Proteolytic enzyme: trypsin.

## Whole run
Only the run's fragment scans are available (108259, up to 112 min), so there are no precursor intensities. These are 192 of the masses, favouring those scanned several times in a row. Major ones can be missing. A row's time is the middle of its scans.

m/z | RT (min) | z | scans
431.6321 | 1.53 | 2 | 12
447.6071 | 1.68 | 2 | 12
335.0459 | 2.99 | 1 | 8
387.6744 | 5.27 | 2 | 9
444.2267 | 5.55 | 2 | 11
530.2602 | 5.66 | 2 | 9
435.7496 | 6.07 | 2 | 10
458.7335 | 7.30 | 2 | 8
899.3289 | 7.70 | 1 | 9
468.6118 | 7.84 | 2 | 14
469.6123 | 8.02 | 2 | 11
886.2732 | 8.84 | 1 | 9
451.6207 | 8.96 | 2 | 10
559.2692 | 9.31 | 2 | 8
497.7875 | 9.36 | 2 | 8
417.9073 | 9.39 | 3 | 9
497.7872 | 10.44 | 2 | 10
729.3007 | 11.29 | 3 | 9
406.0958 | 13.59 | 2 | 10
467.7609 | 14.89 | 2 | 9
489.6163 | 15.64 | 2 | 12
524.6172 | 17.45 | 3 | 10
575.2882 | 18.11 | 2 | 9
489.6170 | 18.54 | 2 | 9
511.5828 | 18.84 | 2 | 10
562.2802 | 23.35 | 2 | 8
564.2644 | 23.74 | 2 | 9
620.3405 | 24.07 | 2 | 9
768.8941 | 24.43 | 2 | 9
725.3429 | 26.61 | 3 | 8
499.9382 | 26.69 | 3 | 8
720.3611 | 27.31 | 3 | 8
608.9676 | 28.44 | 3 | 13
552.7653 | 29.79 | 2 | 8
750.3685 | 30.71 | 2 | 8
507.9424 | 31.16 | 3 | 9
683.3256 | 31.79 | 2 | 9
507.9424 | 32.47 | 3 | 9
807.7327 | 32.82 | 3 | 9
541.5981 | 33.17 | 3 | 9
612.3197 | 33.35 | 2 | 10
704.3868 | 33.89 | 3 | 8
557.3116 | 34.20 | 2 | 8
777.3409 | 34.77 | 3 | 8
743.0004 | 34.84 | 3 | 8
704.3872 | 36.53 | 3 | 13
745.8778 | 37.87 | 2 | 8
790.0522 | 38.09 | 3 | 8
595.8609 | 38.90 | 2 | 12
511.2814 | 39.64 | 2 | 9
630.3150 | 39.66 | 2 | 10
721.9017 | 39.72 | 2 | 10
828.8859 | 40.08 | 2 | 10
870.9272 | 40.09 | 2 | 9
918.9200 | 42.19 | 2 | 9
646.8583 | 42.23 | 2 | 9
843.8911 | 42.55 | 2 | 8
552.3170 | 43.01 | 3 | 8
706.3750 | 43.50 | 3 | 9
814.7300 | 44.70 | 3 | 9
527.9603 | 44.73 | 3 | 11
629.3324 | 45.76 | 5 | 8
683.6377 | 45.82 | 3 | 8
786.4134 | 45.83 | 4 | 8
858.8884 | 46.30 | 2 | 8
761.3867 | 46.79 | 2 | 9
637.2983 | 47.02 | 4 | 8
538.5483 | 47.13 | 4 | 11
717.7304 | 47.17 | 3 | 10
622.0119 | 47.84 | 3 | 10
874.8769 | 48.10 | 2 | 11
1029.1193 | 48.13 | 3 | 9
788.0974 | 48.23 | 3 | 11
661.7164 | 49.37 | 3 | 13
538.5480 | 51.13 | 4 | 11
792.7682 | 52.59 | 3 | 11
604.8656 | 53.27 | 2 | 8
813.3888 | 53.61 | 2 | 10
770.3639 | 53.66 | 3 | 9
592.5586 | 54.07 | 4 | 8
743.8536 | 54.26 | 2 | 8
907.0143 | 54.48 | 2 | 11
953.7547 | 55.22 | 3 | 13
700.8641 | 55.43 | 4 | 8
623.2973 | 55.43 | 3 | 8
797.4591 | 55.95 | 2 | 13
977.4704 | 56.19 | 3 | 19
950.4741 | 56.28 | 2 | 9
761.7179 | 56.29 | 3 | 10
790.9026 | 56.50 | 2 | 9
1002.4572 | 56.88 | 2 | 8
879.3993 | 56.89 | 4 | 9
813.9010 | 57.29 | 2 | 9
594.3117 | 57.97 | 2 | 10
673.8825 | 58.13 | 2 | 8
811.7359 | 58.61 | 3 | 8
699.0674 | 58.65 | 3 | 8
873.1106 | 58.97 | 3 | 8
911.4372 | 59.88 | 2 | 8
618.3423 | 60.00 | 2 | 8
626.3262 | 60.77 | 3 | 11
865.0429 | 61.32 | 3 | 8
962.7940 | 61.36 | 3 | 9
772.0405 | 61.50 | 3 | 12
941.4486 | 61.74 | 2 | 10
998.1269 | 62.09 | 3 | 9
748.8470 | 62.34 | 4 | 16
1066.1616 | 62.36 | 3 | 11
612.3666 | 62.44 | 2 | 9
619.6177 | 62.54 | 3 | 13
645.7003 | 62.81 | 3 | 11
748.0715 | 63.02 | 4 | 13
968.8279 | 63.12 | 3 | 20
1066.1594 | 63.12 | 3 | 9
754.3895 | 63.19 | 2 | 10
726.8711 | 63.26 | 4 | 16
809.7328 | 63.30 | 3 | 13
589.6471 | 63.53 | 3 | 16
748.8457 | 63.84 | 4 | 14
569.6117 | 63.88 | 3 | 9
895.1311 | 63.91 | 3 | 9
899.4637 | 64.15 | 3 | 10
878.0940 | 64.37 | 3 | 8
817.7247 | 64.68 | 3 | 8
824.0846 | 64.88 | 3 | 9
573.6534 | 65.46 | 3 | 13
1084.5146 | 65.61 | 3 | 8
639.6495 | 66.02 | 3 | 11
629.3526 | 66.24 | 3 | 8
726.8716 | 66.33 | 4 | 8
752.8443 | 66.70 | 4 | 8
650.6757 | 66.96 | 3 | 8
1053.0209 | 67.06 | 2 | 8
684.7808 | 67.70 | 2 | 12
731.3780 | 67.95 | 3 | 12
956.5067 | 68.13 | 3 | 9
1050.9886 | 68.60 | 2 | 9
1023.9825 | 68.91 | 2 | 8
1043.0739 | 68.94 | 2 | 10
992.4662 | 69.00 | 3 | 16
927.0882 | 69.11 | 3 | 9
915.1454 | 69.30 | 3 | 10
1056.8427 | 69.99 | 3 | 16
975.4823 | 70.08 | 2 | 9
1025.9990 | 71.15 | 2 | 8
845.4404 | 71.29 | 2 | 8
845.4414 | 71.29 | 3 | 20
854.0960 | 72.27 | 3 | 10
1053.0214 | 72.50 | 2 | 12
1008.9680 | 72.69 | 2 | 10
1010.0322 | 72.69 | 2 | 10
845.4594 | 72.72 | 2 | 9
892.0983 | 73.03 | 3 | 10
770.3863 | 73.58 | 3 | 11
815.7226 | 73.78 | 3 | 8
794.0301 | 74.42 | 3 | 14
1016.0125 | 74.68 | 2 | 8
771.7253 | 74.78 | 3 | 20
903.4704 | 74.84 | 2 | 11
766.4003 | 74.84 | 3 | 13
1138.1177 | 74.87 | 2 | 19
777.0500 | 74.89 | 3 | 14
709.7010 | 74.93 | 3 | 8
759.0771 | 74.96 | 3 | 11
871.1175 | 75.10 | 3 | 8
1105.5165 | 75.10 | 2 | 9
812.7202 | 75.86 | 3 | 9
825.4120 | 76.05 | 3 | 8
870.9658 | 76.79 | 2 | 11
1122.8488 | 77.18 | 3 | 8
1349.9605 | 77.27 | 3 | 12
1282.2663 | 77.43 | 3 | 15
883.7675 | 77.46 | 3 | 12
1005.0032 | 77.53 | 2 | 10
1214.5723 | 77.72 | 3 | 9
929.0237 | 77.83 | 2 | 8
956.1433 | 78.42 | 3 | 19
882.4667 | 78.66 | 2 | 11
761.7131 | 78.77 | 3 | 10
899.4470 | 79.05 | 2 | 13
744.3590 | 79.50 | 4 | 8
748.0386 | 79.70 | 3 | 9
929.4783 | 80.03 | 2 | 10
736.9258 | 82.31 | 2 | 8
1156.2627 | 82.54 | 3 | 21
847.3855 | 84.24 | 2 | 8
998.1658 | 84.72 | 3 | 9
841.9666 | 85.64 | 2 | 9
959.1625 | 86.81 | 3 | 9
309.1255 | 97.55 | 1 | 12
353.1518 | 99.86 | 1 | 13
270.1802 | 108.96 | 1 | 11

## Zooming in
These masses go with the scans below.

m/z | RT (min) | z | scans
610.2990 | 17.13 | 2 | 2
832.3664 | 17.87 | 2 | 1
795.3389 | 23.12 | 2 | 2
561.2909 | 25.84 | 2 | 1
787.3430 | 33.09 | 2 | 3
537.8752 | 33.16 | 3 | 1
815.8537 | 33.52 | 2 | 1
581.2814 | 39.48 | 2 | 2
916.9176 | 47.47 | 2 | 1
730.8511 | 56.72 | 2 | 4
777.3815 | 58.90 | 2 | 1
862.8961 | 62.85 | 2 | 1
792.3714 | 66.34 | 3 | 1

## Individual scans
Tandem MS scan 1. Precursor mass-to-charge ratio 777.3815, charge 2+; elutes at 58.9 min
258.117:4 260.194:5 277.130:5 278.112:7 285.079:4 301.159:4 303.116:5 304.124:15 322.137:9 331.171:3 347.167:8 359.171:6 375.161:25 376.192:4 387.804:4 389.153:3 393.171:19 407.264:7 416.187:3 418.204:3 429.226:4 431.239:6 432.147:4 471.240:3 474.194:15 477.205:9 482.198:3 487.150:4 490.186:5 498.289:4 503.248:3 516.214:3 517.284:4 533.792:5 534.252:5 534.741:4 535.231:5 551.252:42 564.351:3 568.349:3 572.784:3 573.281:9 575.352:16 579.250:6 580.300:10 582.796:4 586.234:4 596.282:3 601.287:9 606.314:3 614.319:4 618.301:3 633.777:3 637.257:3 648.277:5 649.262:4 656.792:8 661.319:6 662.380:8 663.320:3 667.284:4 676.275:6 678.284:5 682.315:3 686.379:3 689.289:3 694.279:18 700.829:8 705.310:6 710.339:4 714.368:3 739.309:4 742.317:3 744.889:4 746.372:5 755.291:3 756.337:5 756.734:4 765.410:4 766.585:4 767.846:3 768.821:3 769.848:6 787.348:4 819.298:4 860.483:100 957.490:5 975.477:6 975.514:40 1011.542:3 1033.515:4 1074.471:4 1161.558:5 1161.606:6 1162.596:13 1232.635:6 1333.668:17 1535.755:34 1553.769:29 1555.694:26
Peak labels:
260.194,y2
407.264,y3
575.352,y5
662.380,y6
860.483,y8
975.514,y9
1161.606,y10
1232.635,y11
1333.668,y12
322.137,b3
393.171,b4
579.250,b5
694.279,b6
957.490,y9-H2O
572.784,y10-NH3^2
304.124,b3-H2O
375.161,b4-H2O
676.275,b6-H2O
359.171,int. TAW
474.194,int. TAWD
Call: GYTAWDPTSPAFIK
How sure: 99%

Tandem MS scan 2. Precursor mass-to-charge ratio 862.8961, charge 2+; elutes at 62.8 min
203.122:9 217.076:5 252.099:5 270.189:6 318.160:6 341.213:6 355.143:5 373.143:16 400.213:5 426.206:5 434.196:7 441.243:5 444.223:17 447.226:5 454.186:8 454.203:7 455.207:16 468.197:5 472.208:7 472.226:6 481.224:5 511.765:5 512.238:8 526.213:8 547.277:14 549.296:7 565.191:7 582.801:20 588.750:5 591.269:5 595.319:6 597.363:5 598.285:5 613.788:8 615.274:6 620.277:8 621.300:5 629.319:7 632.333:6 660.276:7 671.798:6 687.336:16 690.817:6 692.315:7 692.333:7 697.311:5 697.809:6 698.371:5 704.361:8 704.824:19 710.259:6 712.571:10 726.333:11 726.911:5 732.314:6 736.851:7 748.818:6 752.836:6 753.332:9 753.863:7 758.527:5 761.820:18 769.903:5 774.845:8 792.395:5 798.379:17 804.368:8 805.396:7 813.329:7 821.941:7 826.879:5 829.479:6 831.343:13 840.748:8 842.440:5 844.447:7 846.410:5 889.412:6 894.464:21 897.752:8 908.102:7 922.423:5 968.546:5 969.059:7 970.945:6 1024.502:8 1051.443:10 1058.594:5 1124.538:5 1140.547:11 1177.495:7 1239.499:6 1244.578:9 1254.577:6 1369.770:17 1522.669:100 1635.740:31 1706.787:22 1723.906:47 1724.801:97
Peak labels:
318.160,y3
481.224,y4
894.464,y8
1124.538,y10
798.379,y14^2
373.143,b3
472.226,b4
831.343,b7
1244.578,b11
1522.669,b13
761.820,b13^2
1635.740,b14
355.143,b3-H2O
454.203,b4-H2O
813.329,b7-H2O
613.788,b11-H2O^2
752.836,b13-H2O^2
753.332,b13-NH3^2
444.223,a4
Call: EWGVETEGKDIYDLA
How sure: 99%

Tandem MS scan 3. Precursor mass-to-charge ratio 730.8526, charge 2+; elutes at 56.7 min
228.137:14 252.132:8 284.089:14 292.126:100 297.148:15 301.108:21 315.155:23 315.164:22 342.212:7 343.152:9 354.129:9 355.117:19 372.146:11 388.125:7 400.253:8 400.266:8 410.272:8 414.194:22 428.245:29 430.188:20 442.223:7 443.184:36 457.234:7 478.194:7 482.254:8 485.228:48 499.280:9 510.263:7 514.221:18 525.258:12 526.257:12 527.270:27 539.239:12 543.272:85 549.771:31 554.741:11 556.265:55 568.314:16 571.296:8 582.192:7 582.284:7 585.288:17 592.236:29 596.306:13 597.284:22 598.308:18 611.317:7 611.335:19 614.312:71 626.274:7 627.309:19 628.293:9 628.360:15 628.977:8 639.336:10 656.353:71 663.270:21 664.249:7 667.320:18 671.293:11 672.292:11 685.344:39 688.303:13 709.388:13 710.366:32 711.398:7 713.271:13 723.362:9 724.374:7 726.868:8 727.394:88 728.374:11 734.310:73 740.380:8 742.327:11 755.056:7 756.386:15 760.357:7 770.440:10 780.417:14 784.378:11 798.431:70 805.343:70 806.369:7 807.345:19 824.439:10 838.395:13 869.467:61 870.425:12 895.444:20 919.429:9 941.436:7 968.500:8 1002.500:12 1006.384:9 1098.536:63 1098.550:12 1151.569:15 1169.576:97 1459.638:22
Peak labels:
478.194,y4
592.236,y5
663.270,y6
734.310,y7
805.343,y8
315.164,b3
428.245,b4
543.272,b5
656.353,b6
727.394,b7
798.431,b8
869.467,b9
1098.536,b11
1169.576,b12
525.258,b5-H2O
639.336,b6-NH3
709.388,b7-H2O
710.366,b7-NH3
780.417,b8-H2O
1151.569,b12-H2O
400.253,a4
628.360,a6
770.440,a8
414.194,int. NDAI
430.188,int. SNID
Call: ISNIDLAAANDAIC[+57.0215]
How sure: 99%

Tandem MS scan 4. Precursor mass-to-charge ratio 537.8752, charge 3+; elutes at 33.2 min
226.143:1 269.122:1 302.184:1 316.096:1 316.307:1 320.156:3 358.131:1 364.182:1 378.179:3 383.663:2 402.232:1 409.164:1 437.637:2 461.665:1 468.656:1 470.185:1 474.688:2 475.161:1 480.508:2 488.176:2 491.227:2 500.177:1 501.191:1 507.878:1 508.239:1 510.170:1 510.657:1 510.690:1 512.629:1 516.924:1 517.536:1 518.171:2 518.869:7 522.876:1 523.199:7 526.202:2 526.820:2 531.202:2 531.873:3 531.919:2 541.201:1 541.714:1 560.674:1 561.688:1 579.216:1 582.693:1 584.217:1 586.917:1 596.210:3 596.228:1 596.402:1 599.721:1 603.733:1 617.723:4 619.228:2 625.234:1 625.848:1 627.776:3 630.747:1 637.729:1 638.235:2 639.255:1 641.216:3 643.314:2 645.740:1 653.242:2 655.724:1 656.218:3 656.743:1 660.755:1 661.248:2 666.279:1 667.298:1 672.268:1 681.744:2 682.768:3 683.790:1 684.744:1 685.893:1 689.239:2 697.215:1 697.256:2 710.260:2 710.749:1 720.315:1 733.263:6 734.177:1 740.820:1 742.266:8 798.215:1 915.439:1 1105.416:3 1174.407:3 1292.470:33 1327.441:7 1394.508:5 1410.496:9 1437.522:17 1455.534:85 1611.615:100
Peak labels: no assignments
Call: no confident match

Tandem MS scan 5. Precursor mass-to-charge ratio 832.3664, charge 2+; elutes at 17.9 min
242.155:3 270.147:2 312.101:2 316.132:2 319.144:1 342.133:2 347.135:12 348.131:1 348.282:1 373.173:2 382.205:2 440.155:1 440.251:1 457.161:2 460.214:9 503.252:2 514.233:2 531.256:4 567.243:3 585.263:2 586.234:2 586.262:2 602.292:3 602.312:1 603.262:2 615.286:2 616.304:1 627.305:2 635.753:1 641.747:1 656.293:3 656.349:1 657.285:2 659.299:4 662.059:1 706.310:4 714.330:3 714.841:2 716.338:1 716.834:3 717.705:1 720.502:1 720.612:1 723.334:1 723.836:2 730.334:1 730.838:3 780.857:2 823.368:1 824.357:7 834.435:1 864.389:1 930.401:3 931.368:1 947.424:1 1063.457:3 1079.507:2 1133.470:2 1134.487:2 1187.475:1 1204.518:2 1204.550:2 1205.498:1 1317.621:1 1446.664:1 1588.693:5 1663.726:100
Peak labels:
342.133,y3
457.161,y4
585.263,y5
656.293,y6
947.424,y8
1133.470,y10
567.243,y10^2
1204.518,y11
1317.621,y12
659.299,y12^2
723.334,y13^2
347.135,b3
460.214,b4
531.256,b5
602.292,b6
730.334,b13^2
1588.693,b14
930.401,y8-NH3
1187.475,y11-NH3
714.330,y13-H2O^2
514.233,b5-NH3
319.144,a3
823.368,prec-H2O^2
1663.726,prec
Call: SMQIAADQYAKDHEG
How sure: 99%

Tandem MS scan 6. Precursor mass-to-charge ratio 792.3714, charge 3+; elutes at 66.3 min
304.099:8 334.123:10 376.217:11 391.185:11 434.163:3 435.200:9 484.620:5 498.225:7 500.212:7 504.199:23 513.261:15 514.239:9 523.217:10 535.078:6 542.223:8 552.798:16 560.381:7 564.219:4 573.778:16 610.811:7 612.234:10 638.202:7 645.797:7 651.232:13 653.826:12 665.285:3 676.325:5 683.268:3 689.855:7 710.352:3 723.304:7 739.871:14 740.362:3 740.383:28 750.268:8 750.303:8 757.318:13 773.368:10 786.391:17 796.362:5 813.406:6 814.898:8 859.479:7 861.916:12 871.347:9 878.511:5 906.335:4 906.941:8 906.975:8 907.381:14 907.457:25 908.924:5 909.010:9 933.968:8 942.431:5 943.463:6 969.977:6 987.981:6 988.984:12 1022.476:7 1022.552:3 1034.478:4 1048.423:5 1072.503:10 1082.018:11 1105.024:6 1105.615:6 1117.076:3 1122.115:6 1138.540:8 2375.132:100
Peak labels:
878.511,y7
552.798,y9^2
653.826,y11^2
739.871,y13^2
813.406,y14^2
987.981,y16^2
1138.540,y19^2
564.219,b5
750.303,b6
1072.503,y18-NH3^2
Call: VDGEYWFTASDPEYDKIAIR
How sure: 90%

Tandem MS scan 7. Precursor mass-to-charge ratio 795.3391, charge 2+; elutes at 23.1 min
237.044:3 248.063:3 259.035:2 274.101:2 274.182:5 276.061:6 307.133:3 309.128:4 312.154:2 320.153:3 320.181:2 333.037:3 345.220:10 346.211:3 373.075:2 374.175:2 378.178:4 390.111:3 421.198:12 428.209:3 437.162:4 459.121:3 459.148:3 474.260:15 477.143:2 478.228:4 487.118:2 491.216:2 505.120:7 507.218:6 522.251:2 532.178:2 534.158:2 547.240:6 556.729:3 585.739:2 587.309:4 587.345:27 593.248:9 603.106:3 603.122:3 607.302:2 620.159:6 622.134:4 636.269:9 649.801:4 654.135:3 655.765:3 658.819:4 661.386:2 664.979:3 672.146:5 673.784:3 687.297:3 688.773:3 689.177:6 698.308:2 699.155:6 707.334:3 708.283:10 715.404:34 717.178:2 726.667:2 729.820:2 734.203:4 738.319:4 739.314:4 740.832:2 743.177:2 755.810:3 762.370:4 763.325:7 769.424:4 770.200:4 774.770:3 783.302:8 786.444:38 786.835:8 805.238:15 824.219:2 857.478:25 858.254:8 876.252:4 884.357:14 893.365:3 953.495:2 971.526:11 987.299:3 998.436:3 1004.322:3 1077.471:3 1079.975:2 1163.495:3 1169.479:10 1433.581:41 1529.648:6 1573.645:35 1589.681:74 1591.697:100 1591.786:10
Peak labels:
378.178,y3
507.218,y4
636.269,y5
783.302,y6
884.357,y7
556.729,y9^2
1169.479,y10
1433.581,y12
478.228,b5
593.248,b6
708.283,y12-H2O^2
786.835,prec-NH3^2
1589.681,prec
Call: GVYTGDITM[+15.9949]EEAC[+57.0215]K
How sure: 99%

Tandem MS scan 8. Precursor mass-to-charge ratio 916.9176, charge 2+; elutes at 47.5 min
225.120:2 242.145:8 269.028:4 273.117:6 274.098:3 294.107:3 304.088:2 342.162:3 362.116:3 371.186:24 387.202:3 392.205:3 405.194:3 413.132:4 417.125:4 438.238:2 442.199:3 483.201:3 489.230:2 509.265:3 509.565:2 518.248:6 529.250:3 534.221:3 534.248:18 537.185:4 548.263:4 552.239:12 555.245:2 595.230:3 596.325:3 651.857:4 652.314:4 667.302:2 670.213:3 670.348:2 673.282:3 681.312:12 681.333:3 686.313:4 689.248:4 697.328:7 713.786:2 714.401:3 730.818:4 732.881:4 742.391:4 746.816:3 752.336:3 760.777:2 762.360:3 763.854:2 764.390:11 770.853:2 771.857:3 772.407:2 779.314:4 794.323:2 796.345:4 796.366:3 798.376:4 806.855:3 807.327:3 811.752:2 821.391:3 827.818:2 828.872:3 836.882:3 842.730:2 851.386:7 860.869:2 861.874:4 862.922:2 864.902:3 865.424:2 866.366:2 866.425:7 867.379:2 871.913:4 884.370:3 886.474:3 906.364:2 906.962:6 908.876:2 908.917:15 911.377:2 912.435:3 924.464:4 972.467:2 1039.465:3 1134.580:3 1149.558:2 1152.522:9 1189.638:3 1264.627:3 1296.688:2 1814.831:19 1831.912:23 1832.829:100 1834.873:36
Peak labels:
392.205,y4
552.239,y5
764.390,y7
865.424,y8
1152.522,y11
242.145,b2
371.186,b3
534.248,b4
681.333,b5
796.345,b6
911.377,b7
534.221,y5-H2O
851.386,y15-H2O^2
225.120,b2-NH3
779.314,b6-NH3
1832.829,prec
Call: LQEYFDDGTLVC[+57.0215]TSGK
How sure: 99%

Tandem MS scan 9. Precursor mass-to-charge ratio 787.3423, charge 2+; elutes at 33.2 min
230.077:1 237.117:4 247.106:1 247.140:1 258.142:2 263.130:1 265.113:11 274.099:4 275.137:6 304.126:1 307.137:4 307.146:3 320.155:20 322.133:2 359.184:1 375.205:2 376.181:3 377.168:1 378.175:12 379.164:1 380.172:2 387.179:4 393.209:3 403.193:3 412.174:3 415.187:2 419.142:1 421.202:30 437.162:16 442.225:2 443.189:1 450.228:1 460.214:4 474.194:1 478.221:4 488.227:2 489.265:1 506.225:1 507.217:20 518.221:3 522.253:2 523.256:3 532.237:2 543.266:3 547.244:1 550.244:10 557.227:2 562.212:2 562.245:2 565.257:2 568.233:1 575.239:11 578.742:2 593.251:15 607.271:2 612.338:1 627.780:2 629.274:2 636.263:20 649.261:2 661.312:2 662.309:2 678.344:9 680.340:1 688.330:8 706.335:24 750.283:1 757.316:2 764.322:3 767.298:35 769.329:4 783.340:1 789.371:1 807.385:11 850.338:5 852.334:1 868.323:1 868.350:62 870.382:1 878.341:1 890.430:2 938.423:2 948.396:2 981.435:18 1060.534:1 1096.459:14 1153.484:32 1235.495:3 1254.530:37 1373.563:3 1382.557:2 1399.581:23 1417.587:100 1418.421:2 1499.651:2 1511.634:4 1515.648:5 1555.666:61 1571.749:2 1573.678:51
Against scan 7, the neutral mass is about 15.99 Da lighter. Recurring here: scan 7's b5, b6, y3, y4 and y5. Shifted by that mass: that scan's y6 to 767.298, y7 to 868.350, y10 to 1153.484, y12 to 1417.587.
Peak labels:
307.146,y2
378.175,y3
507.217,y4
636.263,y5
767.298,y6
868.350,y7
981.435,y8
1096.459,y9
1153.484,y10
1254.530,y11
627.780,y11^2
1417.587,y12
320.155,b3
421.202,b4
478.221,b5
593.251,b6
706.335,b7
807.385,b8
938.423,b9
750.283,y6-NH3
850.338,y7-H2O
568.233,y10-H2O^2
1399.581,y12-H2O
1499.651,y13-NH3
403.193,b4-H2O
460.214,b5-H2O
575.239,b6-H2O
688.330,b7-H2O
789.371,b8-H2O
393.209,a4
565.257,a6
678.344,a7
1573.678,prec
437.162,int. YTGD
Call: GVYTGDITMEEAC[+57.0215]K
How sure: 99%

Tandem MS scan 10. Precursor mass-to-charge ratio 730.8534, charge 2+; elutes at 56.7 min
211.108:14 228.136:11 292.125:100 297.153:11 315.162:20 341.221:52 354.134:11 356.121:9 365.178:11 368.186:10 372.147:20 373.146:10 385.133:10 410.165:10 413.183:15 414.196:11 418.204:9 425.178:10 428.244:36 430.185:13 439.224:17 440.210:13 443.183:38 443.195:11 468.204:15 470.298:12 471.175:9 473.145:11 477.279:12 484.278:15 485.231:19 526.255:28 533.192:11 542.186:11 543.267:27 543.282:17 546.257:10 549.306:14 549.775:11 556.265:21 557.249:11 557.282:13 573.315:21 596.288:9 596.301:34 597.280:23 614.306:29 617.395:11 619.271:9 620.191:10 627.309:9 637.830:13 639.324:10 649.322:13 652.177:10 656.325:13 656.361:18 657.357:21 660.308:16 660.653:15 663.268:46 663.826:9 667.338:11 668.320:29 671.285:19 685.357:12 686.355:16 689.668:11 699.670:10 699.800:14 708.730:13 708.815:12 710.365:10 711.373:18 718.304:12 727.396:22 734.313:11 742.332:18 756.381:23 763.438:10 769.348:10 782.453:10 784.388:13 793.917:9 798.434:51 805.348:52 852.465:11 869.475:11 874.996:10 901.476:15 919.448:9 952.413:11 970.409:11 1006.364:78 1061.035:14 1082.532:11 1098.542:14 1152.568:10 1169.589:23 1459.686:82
The same precursor as scan 3 and at about the same time. The peaks in common include scan 3's b7, b8, b9, b11, b12, y6, y7 and y8.
Peak labels:
663.268,y6
734.313,y7
805.348,y8
315.162,b3
428.244,b4
543.282,b5
656.361,b6
727.396,b7
798.434,b8
869.475,b9
1098.542,b11
1169.589,b12
297.153,b3-H2O
526.255,b5-NH3
639.324,b6-NH3
710.365,b7-NH3
1152.568,b12-NH3
414.196,int. NDAI
Call: ISNIDLAAANDAIC[+57.0215]
How sure: 99%

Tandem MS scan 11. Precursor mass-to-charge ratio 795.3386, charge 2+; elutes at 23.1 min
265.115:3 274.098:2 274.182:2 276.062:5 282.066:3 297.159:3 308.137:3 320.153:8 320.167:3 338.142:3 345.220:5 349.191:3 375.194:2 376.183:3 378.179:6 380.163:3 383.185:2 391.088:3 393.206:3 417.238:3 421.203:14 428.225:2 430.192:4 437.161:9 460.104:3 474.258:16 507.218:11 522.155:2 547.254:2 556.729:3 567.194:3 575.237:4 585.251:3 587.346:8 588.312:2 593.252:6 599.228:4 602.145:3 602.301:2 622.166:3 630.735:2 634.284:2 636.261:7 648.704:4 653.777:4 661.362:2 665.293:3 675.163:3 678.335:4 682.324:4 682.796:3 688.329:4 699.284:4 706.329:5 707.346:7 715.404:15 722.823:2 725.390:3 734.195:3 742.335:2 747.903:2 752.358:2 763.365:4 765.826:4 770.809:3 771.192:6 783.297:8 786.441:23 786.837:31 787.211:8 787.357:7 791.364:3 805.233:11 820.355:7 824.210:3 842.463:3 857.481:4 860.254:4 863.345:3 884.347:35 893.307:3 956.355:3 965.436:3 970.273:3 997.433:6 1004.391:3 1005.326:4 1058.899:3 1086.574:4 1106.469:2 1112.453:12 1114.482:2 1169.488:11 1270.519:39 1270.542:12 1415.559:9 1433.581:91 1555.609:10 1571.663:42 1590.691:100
The same precursor as scan 7 and at about the same time. Recurring here: scan 7's y3, y4, y5, y6, y7, y9^2, y10 and y12.
Peak labels:
378.179,y3
507.218,y4
636.261,y5
783.297,y6
884.347,y7
997.433,y8
1112.453,y9
556.729,y9^2
1169.488,y10
1270.519,y11
1433.581,y12
320.153,b3
421.203,b4
593.252,b6
706.329,b7
1415.559,y12-H2O
575.237,b6-H2O
688.329,b7-H2O
786.837,prec-NH3^2
437.161,int. YTGD
Call: GVYTGDITM[+15.9949]EEAC[+57.0215]K
How sure: 99%

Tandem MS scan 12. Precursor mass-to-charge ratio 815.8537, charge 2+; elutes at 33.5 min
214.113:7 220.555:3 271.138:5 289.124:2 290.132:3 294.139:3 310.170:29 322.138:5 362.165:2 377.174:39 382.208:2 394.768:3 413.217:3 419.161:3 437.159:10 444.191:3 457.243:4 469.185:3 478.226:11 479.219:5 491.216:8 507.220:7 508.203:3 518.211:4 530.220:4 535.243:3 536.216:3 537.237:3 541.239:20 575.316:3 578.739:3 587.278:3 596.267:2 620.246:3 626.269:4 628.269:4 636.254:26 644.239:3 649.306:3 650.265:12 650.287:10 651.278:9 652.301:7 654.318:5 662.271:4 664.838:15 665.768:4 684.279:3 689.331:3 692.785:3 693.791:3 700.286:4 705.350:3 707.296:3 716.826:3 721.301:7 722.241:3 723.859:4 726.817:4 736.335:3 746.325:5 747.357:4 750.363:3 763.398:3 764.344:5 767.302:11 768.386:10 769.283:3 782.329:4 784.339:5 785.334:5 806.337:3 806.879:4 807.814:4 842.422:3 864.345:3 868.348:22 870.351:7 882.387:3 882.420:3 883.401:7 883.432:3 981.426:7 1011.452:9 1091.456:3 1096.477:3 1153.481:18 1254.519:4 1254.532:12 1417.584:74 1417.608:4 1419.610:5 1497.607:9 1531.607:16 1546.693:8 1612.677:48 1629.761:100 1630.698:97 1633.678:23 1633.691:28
Compared with scan 9, the neutral mass is about 57.02 Da heavier. The peaks in common include scan 9's y5, y6, y7, y8, y9, y10, y11 and y12. Moved by the same mass: scan 9's b3 to 377.174, b4 to 478.226, b5 to 535.243, b6 to 650.287.
Peak labels:
507.220,y4
636.254,y5
767.302,y6
868.348,y7
981.426,y8
491.216,y8^2
1096.477,y9
1153.481,y10
1254.532,y11
1417.608,y12
377.174,b3
478.226,b4
535.243,b5
650.287,b6
700.286,y12-H2O^2
1630.698,prec
Call: [+57.0215]-GVYTGDITMEEAC[+57.0215]K
How sure: 75%

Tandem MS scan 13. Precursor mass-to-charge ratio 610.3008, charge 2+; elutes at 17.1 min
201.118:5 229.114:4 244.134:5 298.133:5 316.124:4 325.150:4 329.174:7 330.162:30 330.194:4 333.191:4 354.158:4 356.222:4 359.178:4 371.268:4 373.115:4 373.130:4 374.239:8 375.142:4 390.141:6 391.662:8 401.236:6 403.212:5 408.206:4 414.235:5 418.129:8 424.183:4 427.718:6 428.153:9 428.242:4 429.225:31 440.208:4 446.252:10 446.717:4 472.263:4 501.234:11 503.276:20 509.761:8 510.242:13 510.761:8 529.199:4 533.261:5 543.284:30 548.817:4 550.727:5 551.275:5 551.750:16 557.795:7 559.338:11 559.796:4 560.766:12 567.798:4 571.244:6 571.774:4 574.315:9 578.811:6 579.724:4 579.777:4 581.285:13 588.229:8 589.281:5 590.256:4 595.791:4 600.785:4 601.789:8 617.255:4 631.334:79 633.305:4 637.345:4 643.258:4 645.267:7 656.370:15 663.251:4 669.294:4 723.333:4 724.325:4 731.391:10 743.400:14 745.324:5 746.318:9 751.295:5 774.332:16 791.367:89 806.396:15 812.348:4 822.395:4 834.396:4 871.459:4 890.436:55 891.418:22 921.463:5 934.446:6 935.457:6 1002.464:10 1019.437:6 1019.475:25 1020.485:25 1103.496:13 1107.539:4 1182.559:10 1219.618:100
Peak labels:
374.239,y3
503.276,y4
574.315,y5
631.334,y6
791.367,y7
890.436,y8
1019.475,y9
510.242,y9^2
201.118,b2
330.162,b3
429.225,b4
774.332,y7-NH3
1002.464,y9-NH3
501.234,y9-H2O^2
571.244,b5-H2O
401.236,a4
601.789,prec-NH3^2
1020.485,y9 isotope
Call: SIEVC[+57.0215]GAEVQK
How sure: 99%

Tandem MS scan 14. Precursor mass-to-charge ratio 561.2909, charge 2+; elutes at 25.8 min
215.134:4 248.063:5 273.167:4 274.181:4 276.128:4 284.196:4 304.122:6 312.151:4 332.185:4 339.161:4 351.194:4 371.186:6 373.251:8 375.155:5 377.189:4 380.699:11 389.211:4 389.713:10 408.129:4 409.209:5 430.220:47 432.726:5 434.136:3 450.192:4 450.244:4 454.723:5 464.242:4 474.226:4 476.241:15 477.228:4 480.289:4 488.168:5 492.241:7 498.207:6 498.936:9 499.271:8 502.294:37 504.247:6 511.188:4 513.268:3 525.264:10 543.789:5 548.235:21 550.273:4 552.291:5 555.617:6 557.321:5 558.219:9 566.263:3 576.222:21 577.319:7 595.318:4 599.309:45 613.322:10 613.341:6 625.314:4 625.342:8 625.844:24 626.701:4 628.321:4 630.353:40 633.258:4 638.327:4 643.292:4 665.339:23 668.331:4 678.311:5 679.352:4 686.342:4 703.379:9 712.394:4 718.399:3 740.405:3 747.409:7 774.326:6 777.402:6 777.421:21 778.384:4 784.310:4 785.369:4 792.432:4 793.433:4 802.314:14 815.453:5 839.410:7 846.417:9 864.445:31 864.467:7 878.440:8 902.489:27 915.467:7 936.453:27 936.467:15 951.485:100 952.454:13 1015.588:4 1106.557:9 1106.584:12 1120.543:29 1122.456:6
Peak labels:
274.181,y2
373.251,y3
502.294,y4
630.353,y5
777.421,y6
389.211,y6^2
864.467,y7
432.726,y7^2
951.485,y8
476.241,y8^2
492.241,b5
613.322,y5-NH3
380.699,y6-NH3^2
474.226,b5-H2O
464.242,a5
552.291,prec-H2O^2
450.192,int. SSFQ
Call: AVSSFQEVVR
How sure: 80%

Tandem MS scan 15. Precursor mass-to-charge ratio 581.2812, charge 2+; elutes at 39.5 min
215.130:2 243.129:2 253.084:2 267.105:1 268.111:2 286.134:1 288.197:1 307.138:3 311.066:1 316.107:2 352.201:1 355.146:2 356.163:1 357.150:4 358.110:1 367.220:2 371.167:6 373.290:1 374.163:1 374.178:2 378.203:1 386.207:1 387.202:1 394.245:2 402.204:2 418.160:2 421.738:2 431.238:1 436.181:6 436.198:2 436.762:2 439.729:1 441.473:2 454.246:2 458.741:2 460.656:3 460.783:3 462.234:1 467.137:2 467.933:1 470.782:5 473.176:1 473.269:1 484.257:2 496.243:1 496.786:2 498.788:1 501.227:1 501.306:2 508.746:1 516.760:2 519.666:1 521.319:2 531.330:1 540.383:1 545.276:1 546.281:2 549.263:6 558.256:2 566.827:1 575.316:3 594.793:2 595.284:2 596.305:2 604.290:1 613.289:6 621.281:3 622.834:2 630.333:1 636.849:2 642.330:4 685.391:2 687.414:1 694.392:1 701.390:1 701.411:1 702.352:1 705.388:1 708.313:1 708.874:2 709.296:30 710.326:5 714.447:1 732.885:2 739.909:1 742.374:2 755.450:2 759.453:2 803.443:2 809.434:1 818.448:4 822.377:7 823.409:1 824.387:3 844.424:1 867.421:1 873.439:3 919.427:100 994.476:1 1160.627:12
Peak labels:
307.138,y2
436.181,y3
549.263,y4
709.296,y5
355.146,y5^2
822.377,y6
919.427,y7
516.760,y8^2
243.129,b2
613.289,b5
595.284,b5-H2O
387.202,int. IC[+57.0215]I
Call: ELPIC[+57.0215]IEC[+57.0215]K
How sure: 99%

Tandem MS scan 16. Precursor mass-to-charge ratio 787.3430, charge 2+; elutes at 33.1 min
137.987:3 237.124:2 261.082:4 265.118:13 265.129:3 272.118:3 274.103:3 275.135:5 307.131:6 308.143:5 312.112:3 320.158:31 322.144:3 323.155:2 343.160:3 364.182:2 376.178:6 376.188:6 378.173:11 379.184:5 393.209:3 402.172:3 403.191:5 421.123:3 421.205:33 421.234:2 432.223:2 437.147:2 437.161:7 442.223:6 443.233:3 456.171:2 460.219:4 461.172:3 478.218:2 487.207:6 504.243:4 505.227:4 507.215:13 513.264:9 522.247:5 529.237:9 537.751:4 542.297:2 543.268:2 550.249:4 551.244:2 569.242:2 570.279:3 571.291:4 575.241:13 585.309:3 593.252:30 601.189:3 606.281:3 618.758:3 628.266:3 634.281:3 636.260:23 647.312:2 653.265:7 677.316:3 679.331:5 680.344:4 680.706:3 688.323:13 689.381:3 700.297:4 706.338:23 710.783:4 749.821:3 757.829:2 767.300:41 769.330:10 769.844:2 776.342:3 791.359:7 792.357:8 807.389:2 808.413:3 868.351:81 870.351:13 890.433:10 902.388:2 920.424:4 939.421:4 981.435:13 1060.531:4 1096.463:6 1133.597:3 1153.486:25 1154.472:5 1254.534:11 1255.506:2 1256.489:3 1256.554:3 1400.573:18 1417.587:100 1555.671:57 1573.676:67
Same precursor as scan 9 and at about the same time. The peaks in common include that scan's y5, y6, y7, y8, y9, y10, y11 and y12.
Peak labels:
378.173,y3
507.215,y4
636.260,y5
767.300,y6
868.351,y7
981.435,y8
1096.463,y9
1153.486,y10
1254.534,y11
1417.587,y12
320.158,b3
421.205,b4
478.218,b5
593.252,b6
706.338,b7
807.389,b8
618.758,y11-H2O^2
1400.573,y12-NH3
700.297,y12-H2O^2
749.821,y13-H2O^2
403.191,b4-H2O
460.219,b5-H2O
575.241,b6-H2O
688.323,b7-H2O
920.424,b9-H2O
393.209,a4
1573.676,prec
265.118,int. YT
274.103,int. TGD
364.182,int. VYT
437.161,int. YTGD
Call: GVYTGDITMEEAC[+57.0215]K
How sure: 99%

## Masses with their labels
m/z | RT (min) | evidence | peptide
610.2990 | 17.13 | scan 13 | SIEVC[+57.0215]GAEVQK
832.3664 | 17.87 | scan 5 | SMQIAADQYAKDHEG
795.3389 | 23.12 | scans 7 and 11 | GVYTGDITM[+15.9949]EEAC[+57.0215]K
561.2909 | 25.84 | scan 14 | AVSSFQEVVR (uncertain)
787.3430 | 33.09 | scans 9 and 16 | GVYTGDITMEEAC[+57.0215]K
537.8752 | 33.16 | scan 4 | unknown
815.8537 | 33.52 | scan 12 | [+57.0215]-GVYTGDITMEEAC[+57.0215]K (uncertain)
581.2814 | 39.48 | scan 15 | ELPIC[+57.0215]IEC[+57.0215]K
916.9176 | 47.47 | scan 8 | LQEYFDDGTLVC[+57.0215]TSGK
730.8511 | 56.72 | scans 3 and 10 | ISNIDLAAANDAIC[+57.0215]
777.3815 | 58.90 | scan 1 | GYTAWDPTSPAFIK
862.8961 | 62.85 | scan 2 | EWGVETEGKDIYDLA
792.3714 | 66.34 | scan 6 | VDGEYWFTASDPEYDKIAIR